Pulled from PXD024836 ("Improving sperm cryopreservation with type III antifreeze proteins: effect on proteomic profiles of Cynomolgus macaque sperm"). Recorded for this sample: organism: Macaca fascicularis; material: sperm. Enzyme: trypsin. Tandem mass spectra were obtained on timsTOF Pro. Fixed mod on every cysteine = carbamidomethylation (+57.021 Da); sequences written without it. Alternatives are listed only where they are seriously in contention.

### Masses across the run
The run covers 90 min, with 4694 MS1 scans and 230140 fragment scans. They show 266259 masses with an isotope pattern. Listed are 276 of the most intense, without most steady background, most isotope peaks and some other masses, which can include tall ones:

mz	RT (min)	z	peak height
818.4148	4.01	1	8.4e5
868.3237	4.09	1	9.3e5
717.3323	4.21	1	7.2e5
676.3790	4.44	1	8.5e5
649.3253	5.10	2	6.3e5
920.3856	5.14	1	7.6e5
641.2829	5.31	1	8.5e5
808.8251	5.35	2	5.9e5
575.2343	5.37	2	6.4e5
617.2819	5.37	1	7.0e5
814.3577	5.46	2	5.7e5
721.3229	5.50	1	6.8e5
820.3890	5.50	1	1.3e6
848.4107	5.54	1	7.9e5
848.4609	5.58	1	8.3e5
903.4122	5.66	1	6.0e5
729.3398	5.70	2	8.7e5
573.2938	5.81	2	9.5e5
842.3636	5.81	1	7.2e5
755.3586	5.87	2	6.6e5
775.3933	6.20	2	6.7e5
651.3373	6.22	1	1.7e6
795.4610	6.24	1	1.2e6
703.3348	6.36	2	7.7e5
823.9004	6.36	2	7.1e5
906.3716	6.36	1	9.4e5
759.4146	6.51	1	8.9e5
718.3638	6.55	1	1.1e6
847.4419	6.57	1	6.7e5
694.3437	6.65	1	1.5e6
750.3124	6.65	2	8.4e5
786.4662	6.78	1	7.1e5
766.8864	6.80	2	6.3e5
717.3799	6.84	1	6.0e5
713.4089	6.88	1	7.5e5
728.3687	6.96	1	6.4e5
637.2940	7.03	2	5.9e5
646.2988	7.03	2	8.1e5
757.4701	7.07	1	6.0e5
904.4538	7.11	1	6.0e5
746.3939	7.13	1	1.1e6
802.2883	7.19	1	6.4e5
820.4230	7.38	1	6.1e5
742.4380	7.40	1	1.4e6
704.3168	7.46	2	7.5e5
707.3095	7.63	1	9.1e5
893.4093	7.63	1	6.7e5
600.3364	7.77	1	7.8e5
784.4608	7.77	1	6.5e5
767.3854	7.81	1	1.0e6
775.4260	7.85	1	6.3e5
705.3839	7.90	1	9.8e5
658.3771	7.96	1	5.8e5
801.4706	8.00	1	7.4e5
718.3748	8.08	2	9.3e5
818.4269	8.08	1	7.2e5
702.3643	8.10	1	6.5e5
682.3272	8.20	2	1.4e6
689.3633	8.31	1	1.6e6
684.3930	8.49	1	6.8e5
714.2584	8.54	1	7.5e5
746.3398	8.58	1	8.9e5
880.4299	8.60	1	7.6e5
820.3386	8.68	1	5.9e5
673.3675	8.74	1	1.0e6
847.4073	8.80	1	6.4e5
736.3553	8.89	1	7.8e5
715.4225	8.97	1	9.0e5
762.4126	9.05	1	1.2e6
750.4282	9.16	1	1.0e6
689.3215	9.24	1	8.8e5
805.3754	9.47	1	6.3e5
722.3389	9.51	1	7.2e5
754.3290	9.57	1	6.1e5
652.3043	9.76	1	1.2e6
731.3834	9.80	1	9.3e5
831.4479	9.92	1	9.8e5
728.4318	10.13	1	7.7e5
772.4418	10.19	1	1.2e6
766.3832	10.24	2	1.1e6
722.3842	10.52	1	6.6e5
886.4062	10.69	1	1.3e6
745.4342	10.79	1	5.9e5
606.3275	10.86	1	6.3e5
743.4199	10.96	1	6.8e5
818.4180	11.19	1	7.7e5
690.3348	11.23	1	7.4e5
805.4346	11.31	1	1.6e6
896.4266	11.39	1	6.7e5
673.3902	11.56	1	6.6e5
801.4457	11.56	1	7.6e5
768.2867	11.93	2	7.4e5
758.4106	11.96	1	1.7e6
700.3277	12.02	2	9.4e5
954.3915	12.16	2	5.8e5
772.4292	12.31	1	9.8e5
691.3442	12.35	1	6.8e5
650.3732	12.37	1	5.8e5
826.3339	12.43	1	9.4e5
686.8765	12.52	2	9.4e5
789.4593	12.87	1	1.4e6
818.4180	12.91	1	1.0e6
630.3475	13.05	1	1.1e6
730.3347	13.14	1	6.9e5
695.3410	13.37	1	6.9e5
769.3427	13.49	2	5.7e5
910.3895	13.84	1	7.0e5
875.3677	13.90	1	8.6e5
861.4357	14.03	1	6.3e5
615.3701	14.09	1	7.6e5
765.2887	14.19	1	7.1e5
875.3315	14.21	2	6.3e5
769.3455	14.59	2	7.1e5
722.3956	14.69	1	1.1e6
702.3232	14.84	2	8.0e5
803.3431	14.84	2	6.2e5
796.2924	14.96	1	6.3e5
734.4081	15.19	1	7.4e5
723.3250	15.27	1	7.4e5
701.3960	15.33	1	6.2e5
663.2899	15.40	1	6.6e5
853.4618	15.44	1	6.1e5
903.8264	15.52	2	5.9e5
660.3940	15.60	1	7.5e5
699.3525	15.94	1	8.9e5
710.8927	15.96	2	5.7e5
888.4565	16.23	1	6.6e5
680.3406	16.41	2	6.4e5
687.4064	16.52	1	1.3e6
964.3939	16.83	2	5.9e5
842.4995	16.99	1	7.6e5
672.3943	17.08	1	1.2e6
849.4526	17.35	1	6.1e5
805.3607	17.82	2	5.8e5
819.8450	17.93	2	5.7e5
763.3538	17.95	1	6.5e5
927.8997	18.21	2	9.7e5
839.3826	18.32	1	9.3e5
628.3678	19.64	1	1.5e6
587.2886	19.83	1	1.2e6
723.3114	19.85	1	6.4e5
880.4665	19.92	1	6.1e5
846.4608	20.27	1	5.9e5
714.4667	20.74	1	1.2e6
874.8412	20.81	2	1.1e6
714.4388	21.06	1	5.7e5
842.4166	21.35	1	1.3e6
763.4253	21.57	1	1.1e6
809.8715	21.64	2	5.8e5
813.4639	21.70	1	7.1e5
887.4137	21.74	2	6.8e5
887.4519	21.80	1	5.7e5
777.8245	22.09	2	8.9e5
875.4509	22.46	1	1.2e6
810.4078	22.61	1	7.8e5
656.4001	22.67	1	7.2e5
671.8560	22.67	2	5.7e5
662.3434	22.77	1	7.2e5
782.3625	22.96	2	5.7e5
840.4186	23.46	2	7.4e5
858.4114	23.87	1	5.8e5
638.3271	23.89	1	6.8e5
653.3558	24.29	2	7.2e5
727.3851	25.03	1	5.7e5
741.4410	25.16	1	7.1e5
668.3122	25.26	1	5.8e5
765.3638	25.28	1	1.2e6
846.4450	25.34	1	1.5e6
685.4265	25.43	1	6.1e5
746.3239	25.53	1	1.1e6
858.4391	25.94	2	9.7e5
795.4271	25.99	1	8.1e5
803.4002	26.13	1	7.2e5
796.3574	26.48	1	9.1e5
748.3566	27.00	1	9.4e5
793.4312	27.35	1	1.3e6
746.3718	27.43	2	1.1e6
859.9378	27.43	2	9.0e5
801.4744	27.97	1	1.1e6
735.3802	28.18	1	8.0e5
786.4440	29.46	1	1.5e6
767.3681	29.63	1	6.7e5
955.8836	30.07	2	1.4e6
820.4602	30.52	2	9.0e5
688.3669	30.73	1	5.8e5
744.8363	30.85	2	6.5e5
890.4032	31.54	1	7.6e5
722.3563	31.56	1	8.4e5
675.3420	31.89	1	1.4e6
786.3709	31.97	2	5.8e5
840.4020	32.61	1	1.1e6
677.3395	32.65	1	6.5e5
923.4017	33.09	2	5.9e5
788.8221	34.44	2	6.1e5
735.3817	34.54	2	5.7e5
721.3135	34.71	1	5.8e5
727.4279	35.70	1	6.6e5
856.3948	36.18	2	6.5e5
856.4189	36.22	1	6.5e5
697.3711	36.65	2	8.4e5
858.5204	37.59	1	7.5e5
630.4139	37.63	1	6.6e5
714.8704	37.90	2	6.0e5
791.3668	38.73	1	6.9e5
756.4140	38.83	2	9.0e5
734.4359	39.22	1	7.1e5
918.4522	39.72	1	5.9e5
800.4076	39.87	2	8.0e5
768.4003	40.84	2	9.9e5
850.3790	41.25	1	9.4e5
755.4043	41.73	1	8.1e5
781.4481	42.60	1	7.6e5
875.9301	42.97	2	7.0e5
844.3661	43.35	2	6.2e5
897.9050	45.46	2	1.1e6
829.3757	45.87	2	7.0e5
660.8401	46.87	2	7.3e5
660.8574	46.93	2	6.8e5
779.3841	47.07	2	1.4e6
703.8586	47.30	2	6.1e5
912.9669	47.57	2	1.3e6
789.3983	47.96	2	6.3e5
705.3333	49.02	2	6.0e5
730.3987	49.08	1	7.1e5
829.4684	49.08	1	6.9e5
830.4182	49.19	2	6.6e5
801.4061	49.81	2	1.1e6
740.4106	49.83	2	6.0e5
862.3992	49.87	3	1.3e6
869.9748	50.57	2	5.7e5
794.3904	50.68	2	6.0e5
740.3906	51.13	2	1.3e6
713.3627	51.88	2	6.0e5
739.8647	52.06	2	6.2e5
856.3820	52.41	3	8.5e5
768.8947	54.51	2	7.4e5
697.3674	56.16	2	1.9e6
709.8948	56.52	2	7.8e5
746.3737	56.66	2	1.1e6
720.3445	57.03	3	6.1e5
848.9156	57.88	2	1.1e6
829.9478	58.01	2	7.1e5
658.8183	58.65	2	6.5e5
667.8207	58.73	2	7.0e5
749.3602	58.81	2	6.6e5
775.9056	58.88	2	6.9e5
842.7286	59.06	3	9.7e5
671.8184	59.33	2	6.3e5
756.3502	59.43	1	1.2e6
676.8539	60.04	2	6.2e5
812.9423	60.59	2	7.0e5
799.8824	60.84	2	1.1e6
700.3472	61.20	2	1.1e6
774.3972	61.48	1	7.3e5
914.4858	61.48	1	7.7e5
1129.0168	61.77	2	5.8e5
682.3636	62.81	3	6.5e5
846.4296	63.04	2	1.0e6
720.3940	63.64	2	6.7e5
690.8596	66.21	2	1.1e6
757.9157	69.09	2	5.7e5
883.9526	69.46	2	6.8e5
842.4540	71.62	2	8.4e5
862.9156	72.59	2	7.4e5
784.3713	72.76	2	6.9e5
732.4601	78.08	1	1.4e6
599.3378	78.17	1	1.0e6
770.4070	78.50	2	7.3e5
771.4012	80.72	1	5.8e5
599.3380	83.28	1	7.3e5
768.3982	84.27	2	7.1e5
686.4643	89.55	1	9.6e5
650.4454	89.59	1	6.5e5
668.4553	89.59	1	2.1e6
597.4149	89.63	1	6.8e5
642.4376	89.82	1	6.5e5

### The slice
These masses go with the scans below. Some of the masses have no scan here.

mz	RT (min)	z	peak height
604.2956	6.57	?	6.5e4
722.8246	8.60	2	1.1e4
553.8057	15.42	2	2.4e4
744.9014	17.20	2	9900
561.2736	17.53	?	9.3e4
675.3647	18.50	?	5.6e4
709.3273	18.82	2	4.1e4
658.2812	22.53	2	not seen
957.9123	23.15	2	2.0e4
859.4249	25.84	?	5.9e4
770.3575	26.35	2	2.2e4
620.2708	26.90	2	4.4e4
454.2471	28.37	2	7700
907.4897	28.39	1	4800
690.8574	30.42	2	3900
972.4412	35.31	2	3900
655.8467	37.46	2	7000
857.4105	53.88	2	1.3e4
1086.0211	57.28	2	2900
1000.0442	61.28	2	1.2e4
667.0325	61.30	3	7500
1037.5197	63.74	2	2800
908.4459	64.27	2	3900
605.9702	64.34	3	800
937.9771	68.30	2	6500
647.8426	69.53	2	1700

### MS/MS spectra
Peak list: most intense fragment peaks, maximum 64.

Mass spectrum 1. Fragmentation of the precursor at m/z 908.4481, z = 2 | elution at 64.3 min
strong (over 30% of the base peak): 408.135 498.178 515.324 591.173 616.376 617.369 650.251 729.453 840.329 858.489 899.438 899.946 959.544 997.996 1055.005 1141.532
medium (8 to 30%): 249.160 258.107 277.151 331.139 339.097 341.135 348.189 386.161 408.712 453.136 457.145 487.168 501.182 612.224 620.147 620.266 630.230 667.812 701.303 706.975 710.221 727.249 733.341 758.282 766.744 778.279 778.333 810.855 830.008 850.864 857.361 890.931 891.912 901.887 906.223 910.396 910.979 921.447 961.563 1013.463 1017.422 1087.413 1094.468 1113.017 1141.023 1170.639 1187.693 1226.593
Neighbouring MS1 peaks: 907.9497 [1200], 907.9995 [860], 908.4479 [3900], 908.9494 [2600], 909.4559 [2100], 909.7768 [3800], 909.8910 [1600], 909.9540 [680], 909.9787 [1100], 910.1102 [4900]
Rank 1: QEQEDNLTEITNLLR
Certainty: high
Annotation: y8 (959.544), y4 (515.324), prec-NH3++ (899.946), b7-NH3 (840.329), y6 (729.453), y5 (616.376), y7 (858.489), prec-H2O++ (899.438), b4-NH3 (498.178), b7 (857.361), b5 (630.230), b5-H2O (612.224), b2 (258.107), b3 (386.161), b6-NH3 (727.249)

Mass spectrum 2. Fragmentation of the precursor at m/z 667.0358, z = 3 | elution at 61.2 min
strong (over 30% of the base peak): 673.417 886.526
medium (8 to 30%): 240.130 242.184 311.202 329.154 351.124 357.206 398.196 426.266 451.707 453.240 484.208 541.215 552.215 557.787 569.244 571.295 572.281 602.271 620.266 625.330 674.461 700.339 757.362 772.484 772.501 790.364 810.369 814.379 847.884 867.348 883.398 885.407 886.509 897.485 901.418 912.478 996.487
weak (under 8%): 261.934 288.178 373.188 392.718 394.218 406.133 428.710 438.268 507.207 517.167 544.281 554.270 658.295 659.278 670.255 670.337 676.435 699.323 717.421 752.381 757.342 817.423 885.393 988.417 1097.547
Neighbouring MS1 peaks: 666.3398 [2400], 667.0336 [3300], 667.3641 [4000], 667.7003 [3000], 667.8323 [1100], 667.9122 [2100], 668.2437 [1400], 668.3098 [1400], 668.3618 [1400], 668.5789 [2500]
Rank 1: AMIQQQGGSIVNVGSIVGLK
Certainty: fairly high
Annotation: y7 (673.417), y9 (886.526), y8 (772.484), b8 (814.379), b9 (901.418), b6 (700.339), b9-H2O (883.398), y2-H2O (242.184), b7 (757.362), IVNV internal (426.266), b10-H2O (996.487), b5 (572.281), MIQ internal (373.188), b5-H2O (554.270)

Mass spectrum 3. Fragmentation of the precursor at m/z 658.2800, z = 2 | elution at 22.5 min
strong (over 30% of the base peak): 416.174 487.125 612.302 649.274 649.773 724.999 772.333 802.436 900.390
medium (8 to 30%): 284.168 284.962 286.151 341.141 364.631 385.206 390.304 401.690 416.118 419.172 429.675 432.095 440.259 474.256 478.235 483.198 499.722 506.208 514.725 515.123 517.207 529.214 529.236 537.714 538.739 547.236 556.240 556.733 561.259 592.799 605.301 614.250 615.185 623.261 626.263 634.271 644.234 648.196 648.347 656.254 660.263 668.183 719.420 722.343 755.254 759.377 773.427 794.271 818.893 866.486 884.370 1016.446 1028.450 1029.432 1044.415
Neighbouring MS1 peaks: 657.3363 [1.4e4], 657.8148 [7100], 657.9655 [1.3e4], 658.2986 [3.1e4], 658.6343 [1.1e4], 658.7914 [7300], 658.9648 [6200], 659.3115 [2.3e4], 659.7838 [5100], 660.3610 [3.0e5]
Rank 1: ADTQQCGDGVHK
Certainty: high
Annotation: prec-NH3++ (649.773), y8 (900.390), prec-H2O++ (649.274), y7 (772.333), b4 (416.174), y6 (612.302), y2 (284.168), y4 (440.259), y10-H2O++ (556.240), y11-NH3++ (614.250), y9 (1028.450), y9-NH3++ (506.208), y10-NH3++ (556.733), y9++ (514.725)

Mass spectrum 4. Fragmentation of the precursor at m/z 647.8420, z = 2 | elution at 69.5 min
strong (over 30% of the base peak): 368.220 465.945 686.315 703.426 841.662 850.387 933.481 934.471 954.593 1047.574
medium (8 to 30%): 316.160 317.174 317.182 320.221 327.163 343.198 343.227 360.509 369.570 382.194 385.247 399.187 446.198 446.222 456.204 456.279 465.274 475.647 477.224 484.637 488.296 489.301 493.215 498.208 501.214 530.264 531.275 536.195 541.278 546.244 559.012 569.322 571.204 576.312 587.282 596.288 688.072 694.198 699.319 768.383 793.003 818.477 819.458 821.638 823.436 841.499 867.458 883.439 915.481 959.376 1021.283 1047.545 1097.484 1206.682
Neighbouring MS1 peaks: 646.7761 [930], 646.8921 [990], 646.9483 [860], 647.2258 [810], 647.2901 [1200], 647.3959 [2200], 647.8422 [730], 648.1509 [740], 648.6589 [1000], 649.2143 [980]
Rank 1: FTIDDTLQTLK
Certainty: medium
Annotation: y8 (933.481), y6 (703.426), y8-H2O (915.481), y4 (489.301), y3-H2O (343.227), y7 (818.477)

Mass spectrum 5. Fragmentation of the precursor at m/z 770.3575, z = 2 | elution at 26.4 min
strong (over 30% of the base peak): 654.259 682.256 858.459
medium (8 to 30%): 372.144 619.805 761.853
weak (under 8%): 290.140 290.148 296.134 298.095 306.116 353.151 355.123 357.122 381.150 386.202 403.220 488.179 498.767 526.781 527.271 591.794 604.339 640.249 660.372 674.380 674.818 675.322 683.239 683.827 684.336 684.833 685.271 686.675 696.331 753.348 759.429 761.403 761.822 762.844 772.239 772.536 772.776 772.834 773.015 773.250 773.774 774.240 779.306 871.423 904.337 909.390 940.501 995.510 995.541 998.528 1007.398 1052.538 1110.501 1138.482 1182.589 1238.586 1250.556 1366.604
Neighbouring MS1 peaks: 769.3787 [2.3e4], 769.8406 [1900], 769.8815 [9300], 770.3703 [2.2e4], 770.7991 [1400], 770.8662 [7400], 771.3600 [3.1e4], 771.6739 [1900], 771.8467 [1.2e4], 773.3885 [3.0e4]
Rank 1: (ac)-MQGEGHPSASLIDR
Certainty: high
Annotation: y8 (858.459), a6 (654.259), b6 (682.256), y12++ (619.805), prec-NH3++ (761.853), y6 (674.380), y10 (1052.538), b7 (779.306), y13-NH3++ (675.322), y10++ (526.781), b4 (488.179), y7 (761.403), y3-NH3 (386.202), y2 (290.148), y13-H2O++ (674.818), y3 (403.220), b10-NH3 (1007.398), b12 (1250.556), b7-H2O++ (381.150), y12 (1238.586), y13++ (683.827), y9 (995.541)

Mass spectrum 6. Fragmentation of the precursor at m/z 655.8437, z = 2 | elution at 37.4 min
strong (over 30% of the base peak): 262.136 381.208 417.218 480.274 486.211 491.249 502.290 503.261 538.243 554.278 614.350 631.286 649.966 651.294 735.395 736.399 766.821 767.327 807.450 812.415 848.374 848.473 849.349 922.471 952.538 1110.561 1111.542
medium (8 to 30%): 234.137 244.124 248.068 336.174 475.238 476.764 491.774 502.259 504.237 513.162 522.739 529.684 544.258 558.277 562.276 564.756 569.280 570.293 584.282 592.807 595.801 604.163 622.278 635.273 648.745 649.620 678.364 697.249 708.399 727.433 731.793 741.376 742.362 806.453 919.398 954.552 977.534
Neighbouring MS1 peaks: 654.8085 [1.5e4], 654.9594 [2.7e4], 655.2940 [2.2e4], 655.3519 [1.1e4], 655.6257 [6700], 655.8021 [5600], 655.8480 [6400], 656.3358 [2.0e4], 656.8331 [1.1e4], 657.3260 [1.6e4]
Rank 1: VTSTDVDIVFSK
Certainty: high
Annotation: y10 (1110.561), y3 (381.208), y7 (807.450), y8 (922.471), y4 (480.274), y9-H2O++ (503.261), b5-H2O (486.211), b5 (504.237), y6 (708.399)

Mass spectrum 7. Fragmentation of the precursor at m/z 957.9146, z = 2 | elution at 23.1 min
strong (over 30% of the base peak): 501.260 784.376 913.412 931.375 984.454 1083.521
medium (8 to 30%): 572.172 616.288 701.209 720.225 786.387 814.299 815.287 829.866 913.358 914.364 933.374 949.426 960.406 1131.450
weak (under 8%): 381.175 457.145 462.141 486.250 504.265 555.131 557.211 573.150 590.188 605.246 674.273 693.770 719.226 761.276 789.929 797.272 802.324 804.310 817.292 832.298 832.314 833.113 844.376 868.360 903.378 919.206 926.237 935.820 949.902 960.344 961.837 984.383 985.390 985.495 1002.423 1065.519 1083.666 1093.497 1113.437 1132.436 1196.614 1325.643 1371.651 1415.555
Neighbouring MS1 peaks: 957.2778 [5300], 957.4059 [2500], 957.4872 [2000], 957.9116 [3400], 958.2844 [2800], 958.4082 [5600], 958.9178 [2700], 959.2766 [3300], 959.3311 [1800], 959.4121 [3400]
Rank 1: EQCGDELVAEPADPGEAK
Certainty: fairly high
Annotation: y8 (784.376), y5 (501.260), y10 (984.454), y9 (913.412), b8 (931.375), y11 (1083.521), b7-H2O (814.299), b10 (1131.450), b5-H2O (572.172), b8-NH3 (914.364), y6 (616.288), b8-H2O (913.358), b6-H2O (701.209), b7-NH3 (815.287), b9 (1002.423), a7 (804.310), b6 (719.226), b7 (832.314), b5 (590.188), a8 (903.378), y12 (1196.614), b10-H2O (1113.437), PADP internal (381.175), y11-H2O (1065.519), b9-NH3 (985.390), b9-H2O (984.383), b4-H2O (457.145), y13 (1325.643), b5-NH3 (573.150)

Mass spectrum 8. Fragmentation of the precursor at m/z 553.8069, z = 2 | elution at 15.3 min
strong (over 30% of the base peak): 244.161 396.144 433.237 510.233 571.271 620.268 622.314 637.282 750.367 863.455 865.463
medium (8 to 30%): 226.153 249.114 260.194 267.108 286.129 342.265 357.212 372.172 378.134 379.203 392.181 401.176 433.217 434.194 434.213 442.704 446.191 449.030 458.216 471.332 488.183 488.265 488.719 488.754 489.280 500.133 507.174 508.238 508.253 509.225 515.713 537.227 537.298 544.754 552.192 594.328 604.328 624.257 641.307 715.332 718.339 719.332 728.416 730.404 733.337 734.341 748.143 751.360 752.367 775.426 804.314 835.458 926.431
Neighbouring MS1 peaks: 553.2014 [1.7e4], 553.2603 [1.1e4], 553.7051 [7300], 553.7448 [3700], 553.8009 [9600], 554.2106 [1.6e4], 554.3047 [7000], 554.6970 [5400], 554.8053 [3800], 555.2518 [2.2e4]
Rank 1: LQHEELLPK
Certainty: high
Annotation: b6 (750.367), b5 (637.282), y7 (865.463), y2 (244.161), HEE internal (396.144), y7++ (433.237), b7 (863.455), b5-NH3 (620.268), y2-H2O (226.153), HEE-H2O internal (378.134), b3 (379.203), EEL internal (372.172), y8-H2O++ (488.265), y6 (728.416), a7 (835.458), HEEL internal (509.225), y8-NH3++ (488.754), b4 (508.253), b6-NH3 (733.337)

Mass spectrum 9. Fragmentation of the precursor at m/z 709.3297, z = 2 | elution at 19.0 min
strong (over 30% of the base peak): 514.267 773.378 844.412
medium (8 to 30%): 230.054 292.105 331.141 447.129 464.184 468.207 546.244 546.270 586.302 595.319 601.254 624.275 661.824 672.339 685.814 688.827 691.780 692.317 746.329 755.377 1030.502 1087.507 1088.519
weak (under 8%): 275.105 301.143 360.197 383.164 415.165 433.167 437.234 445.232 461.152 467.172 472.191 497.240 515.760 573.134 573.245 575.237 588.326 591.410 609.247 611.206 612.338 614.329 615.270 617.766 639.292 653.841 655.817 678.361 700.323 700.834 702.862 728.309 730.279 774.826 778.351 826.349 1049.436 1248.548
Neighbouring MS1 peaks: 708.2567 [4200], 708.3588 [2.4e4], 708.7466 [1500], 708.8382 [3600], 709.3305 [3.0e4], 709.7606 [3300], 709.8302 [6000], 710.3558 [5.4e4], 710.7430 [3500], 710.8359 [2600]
Rank 1: LGCGWATSAPGNAR
Certainty: high
Annotation: y8 (773.378), y9 (844.412), y5 (514.267), y11 isotope (1088.519), y12++ (624.275), y11 (1087.507), y7 (672.339), b3 (331.141), b7 (746.329), y8-H2O (755.377), y10 (1030.502), prec-H2O++ (700.323), prec-NH3++ (700.834), y5-NH3 (497.240), b7-H2O (728.309), y3 (360.197), y12-H2O++ (615.270), y10++ (515.760)

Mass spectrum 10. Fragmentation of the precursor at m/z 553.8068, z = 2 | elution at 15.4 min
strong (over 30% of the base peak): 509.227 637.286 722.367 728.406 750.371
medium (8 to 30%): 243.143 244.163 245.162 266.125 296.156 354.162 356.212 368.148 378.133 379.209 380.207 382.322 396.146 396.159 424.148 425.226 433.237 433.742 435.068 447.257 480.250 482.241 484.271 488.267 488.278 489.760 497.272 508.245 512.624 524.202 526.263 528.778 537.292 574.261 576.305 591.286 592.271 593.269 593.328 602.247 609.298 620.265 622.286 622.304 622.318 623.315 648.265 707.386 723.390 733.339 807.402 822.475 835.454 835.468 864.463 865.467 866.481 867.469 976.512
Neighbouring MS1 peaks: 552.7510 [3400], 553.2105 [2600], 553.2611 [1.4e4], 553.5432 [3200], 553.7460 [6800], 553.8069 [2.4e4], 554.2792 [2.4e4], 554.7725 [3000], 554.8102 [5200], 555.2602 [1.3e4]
The same precursor as scan 8 and at about the same time. The peaks in common include that scan's b4, b5, b6, y2, y6, y7 and y7++.
Rank 1: LQHEELLPK
Certainty: high
Annotation: b6 (750.371), b5 (637.286), HEEL internal (509.227), y6 (728.406), HEE-H2O internal (378.133), HEE internal (396.146), y7 (865.467), y2 (244.163), b5-NH3 (620.265), QHEE internal (524.202), ELL internal (356.212), b6-NH3 (733.339), a4 (480.250), y7++ (433.237), b4 (508.245)

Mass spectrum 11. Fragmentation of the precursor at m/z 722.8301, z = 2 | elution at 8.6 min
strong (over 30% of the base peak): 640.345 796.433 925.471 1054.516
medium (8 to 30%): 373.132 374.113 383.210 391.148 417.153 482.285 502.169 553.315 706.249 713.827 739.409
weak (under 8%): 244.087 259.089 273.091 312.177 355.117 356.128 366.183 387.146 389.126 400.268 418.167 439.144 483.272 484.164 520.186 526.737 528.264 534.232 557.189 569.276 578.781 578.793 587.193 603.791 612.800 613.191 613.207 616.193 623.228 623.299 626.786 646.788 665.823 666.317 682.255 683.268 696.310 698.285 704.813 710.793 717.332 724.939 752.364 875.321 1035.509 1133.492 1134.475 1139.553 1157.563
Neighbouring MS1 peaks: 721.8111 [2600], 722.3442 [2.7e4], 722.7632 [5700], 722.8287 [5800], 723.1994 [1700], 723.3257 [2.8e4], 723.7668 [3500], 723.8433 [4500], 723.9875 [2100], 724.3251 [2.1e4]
Rank 1: DSSTEEGVSAVAHR
Certainty: high
Annotation: y6 (640.345), y8 (796.433), y9 (925.471), y10 (1054.516), y7 (739.409), y3 (383.210), prec-H2O++ (713.827), b7 (706.249), b4 (391.148), b5-H2O (502.169), b4-H2O (373.132), y4 (482.285), y5 (553.315), b5 (520.186), y12-H2O++ (612.800), y11-H2O++ (569.276), EE internal (259.089), y3-NH3 (366.183), b12 (1133.492), b13-H2O++ (626.786), y2 (312.177)

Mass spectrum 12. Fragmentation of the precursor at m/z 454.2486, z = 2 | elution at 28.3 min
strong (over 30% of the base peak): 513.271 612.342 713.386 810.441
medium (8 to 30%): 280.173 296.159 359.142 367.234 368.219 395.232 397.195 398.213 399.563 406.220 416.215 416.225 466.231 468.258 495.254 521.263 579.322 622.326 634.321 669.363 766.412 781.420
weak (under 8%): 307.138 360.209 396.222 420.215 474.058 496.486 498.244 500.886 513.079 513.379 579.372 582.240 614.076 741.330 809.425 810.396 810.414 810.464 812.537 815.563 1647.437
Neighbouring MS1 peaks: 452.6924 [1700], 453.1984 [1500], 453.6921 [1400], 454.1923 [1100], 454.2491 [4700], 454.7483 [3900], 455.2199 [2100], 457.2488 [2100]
Rank 1: PPTVPGSPR
Certainty: high
Annotation: y5 (513.271), y8 (810.441), y7 (713.386), y6 (612.342), y4-H2O (398.213), b3 (296.159), a4 (367.234), y4 (416.225), b4 (395.232)

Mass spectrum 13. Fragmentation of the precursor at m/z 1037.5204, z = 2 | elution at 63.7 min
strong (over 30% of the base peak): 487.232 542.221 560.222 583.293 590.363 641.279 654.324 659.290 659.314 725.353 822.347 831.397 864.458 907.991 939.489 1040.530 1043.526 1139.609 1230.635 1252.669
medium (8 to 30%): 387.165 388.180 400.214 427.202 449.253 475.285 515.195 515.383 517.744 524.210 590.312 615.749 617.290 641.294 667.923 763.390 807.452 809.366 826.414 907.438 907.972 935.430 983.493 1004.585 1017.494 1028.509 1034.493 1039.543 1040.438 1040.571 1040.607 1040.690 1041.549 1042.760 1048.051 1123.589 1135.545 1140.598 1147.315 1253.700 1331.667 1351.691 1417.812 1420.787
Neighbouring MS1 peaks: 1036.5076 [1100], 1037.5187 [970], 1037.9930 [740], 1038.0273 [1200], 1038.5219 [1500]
Rank 1: DGSSGGVVYLVTITAAGVDHR
Certainty: high
Annotation: y10 (1040.530), b8 (659.290), b7 (560.222), y11 (1139.609), y7 (725.353), y12 (1252.669), y6 (654.324), b13-H2O (1230.635), b7-H2O (542.221), b9 (822.347), y5 (583.293), y18++ (907.991), y9 (939.489), y17++ (864.458), y3 (427.202), b8-H2O (641.294), y15++ (807.452), b14-H2O (1331.667), VVYL internal (475.285), y8 (826.414), b11 (1034.493), y8-NH3 (809.366), prec-H2O++ (1028.509), b10 (935.430), b12 (1135.545), a10 (907.438)

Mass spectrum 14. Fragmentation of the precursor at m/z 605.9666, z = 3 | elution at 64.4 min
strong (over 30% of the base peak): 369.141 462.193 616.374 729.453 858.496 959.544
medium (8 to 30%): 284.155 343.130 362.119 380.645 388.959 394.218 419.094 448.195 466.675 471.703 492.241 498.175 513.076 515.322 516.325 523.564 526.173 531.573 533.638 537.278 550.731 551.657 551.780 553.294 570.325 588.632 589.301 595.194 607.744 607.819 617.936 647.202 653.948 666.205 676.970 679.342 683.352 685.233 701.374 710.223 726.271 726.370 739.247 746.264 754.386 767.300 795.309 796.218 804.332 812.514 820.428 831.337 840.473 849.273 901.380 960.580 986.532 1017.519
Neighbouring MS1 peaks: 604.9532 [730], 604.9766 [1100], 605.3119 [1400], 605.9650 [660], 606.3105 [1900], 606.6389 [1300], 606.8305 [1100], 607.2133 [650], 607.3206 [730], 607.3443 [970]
Same neutral mass as scan 1, at another charge and at about the same time. The peaks in common include scan 1's y4, y5, y6, y7 and y8.
Rank 1: QEQEDNLTEITNLLR
Certainty: fairly high
Annotation: y5 (616.374), y6 (729.453), y7 (858.496), b3-NH3 (369.141), y8 (959.544), b4-NH3 (498.175), y4 (515.322), y7-H2O (840.473), b6-H2O (726.271)

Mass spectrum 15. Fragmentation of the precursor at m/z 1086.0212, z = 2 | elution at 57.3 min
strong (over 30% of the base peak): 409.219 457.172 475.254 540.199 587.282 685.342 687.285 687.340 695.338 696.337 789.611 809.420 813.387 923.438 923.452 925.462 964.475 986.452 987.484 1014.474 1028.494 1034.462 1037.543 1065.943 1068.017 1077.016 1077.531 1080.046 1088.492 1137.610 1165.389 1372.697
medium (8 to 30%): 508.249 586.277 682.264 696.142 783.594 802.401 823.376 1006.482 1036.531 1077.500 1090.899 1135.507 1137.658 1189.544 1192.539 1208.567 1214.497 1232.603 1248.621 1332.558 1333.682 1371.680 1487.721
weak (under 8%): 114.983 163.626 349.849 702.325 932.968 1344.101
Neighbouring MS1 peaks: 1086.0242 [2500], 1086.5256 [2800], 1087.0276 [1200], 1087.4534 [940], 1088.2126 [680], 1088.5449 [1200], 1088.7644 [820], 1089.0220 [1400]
Rank 1: LSQEQVDSFTLDINTAYAR
Certainty: fairly high
Annotation: prec-H2O++ (1077.016), prec-NH3++ (1077.531), b6 (685.342), b9 (1034.462), y8 (923.452), y3 (409.219), y6 (695.338), y9 isotope (1037.543), y9 (1036.531), b10 (1135.507), b5 (586.277), b11 (1248.621), y12 (1371.680)

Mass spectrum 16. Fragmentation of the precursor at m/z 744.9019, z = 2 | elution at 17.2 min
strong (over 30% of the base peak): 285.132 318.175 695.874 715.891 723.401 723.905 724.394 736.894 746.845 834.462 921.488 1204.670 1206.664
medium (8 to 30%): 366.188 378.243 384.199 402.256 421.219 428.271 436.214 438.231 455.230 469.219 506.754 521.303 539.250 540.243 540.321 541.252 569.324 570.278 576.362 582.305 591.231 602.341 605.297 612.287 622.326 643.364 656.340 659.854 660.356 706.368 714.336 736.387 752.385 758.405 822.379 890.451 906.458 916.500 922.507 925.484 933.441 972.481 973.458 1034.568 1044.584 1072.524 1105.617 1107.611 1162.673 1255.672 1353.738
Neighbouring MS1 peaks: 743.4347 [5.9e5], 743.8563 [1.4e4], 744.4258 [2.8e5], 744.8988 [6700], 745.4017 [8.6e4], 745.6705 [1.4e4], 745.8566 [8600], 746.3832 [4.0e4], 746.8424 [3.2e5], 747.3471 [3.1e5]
Rank 1: HFVALSTNTTK(carb)VK
Certainty: medium
Competing matches: HFVALSTNTTKVK(carb) [very low]
These differ only in where the modification sits.
Annotation for the first candidate: y8 (921.488), FVA internal (318.175), b2 (285.132), y7 (834.462), y11 (1204.670), y5-NH3 (602.341), b10 (1072.524), y10 (1105.617), b3 (384.199), y9 (1034.568), b11++ (622.326), b3-H2O (366.188), b4 (455.230), prec-NH3++ (736.387)

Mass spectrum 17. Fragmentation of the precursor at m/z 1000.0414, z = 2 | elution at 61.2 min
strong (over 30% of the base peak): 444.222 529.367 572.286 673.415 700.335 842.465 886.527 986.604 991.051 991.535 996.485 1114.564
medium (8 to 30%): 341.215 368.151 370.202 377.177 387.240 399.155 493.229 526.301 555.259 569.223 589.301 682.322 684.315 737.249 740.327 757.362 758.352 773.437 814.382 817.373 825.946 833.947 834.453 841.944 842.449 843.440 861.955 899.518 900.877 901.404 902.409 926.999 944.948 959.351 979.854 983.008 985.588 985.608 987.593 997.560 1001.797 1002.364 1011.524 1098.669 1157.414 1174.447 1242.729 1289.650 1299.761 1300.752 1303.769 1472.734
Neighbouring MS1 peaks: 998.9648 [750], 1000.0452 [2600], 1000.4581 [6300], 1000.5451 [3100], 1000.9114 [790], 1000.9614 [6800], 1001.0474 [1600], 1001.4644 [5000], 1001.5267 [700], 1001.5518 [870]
The same neutral mass as scan 2, at another charge and at about the same time. Shared peaks include scan 2's b5, b6, b7, b8, b9, y7 and y9.
Rank 1: AMIQQQGGSIVNVGSIVGLK
Certainty: high
Annotation: y7 (673.415), prec-NH3++ (991.535), y9 (886.527), b6 (700.335), b4 (444.222), b5 (572.286), b10-H2O (996.485), y5 (529.367), y17++ (842.465), prec-H2O++ (991.051), b8 (814.382), y17-NH3++ isotope (834.453), y11 (1098.669), y13 (1242.729), b7-NH3 (740.327), b7 (757.362), y14 (1299.761), y10 (985.608), y17-NH3++ (833.947), b9 (901.404), b6-H2O (682.322), IQQ internal (370.202), b5-NH3 (555.259)

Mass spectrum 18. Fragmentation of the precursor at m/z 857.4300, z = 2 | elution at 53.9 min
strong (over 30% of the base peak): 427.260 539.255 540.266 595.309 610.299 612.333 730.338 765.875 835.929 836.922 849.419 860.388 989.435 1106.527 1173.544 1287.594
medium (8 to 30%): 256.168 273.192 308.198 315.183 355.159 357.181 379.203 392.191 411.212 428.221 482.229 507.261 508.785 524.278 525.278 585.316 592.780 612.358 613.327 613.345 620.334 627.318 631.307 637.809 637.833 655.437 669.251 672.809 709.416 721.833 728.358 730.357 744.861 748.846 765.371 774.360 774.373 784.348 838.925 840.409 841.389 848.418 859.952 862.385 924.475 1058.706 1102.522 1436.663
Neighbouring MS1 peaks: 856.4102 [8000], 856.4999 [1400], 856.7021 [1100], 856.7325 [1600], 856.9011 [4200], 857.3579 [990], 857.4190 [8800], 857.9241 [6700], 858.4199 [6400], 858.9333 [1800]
Rank 1: IAAK(carb)NALESYAFNMK
Certainty: fairly high
Annotation: y8 (989.435), b4 (427.260), y5 (610.299), y11 (1287.594), b6-NH3 (595.309), y7 (860.388), y4 (539.255), y10 (1173.544), y9 (1102.522), y3 (392.191), prec-H2O++ (848.418), b9-NH3 (924.475), b5-NH3 (524.278), AAK(carb)N internal (428.221), y13++ (765.371), b3 (256.168), b6 (612.358)

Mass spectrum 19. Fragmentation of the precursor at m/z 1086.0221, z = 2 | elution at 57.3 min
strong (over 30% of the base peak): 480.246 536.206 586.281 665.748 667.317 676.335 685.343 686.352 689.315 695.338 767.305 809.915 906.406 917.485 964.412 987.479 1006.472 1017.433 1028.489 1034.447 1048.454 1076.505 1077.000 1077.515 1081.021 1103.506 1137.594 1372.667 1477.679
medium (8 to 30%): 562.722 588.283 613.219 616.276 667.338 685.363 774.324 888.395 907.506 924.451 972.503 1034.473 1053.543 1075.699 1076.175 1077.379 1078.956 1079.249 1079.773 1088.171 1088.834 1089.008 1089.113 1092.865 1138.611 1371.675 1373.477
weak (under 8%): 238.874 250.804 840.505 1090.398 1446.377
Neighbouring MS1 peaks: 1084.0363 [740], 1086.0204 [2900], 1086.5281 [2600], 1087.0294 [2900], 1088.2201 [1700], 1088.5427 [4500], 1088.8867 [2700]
The same precursor as scan 15 and at about the same time. Shared peaks include that scan's b5, b6, b9, y6 and y12.
Rank 1: LSQEQVDSFTLDINTAYAR
Certainty: fairly high
Annotation: y12++ (686.352), b6 (685.343), y6 (695.338), y4 (480.246), prec-NH3++ (1077.515), b9-NH3 (1017.433), y10 (1137.594), b5 (586.281), a9 (1006.472), b9 (1034.473), y12 (1371.675), b6-H2O (667.338)

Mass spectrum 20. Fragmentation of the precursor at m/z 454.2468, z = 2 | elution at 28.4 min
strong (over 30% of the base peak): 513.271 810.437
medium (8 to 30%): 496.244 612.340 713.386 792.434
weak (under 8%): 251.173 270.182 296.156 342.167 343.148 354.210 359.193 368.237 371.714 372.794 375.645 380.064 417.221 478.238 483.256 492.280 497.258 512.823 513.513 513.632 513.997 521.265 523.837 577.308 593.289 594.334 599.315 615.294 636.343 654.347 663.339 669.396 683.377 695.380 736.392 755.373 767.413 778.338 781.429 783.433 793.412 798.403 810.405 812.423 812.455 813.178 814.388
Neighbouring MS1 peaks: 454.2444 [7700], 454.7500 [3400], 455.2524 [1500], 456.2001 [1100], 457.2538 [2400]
The same precursor as scan 12 and at about the same time. The peaks in common include scan 12's b3, y5, y6, y7 and y8.
Rank 1: PPTVPGSPR
Certainty: high
Annotation: y5 (513.271), y8 (810.437), y7 (713.386), y5-NH3 (496.244), y6 (612.340), y8-H2O (792.434), y8-NH3 (793.412), b5 (492.280), b3 (296.156), y6-H2O (594.334), y7-H2O (695.380)

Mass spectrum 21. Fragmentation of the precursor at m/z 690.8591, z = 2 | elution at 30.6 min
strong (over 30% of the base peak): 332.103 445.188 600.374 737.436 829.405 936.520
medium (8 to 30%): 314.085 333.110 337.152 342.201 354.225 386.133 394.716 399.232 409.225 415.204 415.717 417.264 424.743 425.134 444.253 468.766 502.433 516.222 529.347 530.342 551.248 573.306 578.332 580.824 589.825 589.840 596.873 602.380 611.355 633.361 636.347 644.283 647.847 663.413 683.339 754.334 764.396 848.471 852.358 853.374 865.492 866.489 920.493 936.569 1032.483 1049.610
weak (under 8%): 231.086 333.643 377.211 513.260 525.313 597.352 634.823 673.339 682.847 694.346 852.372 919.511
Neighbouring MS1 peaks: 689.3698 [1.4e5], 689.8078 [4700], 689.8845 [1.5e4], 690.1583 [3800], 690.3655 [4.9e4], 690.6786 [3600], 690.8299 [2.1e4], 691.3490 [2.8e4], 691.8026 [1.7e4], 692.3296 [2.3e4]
Rank 1: ELQDSAHAGALLR
Certainty: fairly high
Annotation: y7 (737.436), y6 (600.374), y5 (529.347), b6 (644.283), b8 (852.372)

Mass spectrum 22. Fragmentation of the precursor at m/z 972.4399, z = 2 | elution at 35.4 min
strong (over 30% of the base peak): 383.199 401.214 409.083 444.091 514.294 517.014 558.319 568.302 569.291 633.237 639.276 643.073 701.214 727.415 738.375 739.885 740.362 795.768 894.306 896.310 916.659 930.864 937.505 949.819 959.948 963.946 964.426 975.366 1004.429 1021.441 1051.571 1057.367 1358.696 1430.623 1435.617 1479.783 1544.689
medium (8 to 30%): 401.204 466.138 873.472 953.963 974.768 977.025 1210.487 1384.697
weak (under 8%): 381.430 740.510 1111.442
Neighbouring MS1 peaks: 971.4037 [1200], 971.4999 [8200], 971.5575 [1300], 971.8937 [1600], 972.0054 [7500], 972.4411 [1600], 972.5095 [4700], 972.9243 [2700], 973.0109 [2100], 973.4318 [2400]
Rank 1: SSMCPNDTPQVNVLPER
Certainty: medium
Annotation: y3 (401.214), y4 (514.294), prec-NH3++ (963.946), y13++ (739.885), y6 (727.415), y10-NH3++ (568.302), y9 (1051.571), b13 (1430.623), y3-H2O (383.199), y8-NH3 (937.505), b4 (466.138)

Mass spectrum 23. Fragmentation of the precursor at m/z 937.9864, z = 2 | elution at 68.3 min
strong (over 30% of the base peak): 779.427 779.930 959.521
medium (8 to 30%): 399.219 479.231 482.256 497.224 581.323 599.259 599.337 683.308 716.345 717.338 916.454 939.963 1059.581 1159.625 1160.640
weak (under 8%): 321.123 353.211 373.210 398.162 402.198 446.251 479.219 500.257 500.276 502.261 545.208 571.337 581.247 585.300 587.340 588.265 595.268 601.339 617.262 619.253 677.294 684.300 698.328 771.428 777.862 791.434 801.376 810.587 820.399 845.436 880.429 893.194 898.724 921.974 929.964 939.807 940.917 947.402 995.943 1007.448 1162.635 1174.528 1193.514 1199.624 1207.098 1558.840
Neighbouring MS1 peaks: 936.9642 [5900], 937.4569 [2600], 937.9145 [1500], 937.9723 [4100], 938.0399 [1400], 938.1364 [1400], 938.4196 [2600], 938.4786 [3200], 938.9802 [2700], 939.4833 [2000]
Rank 1: WMPTTVTVPAGFTLPTR
Certainty: fairly high
Annotation: y9 (959.521), y15++ isotope (779.930), y15++ (779.427), PTTV internal (399.219), b8 (916.454), PTTVTV internal (599.337), b5-H2O (599.259), b6 (716.345), y11 (1159.625), y8-NH3 (845.436), b6-H2O (698.328), y7 (791.434), y3 (373.210), y5 (587.340), b5 (617.262)

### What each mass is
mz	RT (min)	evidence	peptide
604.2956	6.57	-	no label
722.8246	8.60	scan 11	DSSTEEGVSAVAHR
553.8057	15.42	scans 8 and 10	LQHEELLPK
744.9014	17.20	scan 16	HFVALSTNTTK(carb)VK (site uncertain)
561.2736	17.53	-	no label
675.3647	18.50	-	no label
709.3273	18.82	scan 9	LGCGWATSAPGNAR
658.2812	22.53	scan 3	ADTQQCGDGVHK
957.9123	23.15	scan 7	EQCGDELVAEPADPGEAK
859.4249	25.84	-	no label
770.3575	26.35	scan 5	(ac)-MQGEGHPSASLIDR
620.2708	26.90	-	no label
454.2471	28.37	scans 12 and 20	PPTVPGSPR
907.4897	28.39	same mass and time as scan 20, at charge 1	PPTVPGSPR
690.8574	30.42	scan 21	ELQDSAHAGALLR
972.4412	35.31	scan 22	SSMCPNDTPQVNVLPER (uncertain)
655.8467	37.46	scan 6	VTSTDVDIVFSK
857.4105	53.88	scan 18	IAAK(carb)NALESYAFNMK
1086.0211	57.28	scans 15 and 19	LSQEQVDSFTLDINTAYAR
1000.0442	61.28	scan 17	AMIQQQGGSIVNVGSIVGLK
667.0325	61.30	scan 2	AMIQQQGGSIVNVGSIVGLK
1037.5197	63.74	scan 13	DGSSGGVVYLVTITAAGVDHR
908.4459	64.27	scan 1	QEQEDNLTEITNLLR
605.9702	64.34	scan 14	QEQEDNLTEITNLLR
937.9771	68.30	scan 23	WMPTTVTVPAGFTLPTR
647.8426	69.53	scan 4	FTIDDTLQTLK (uncertain)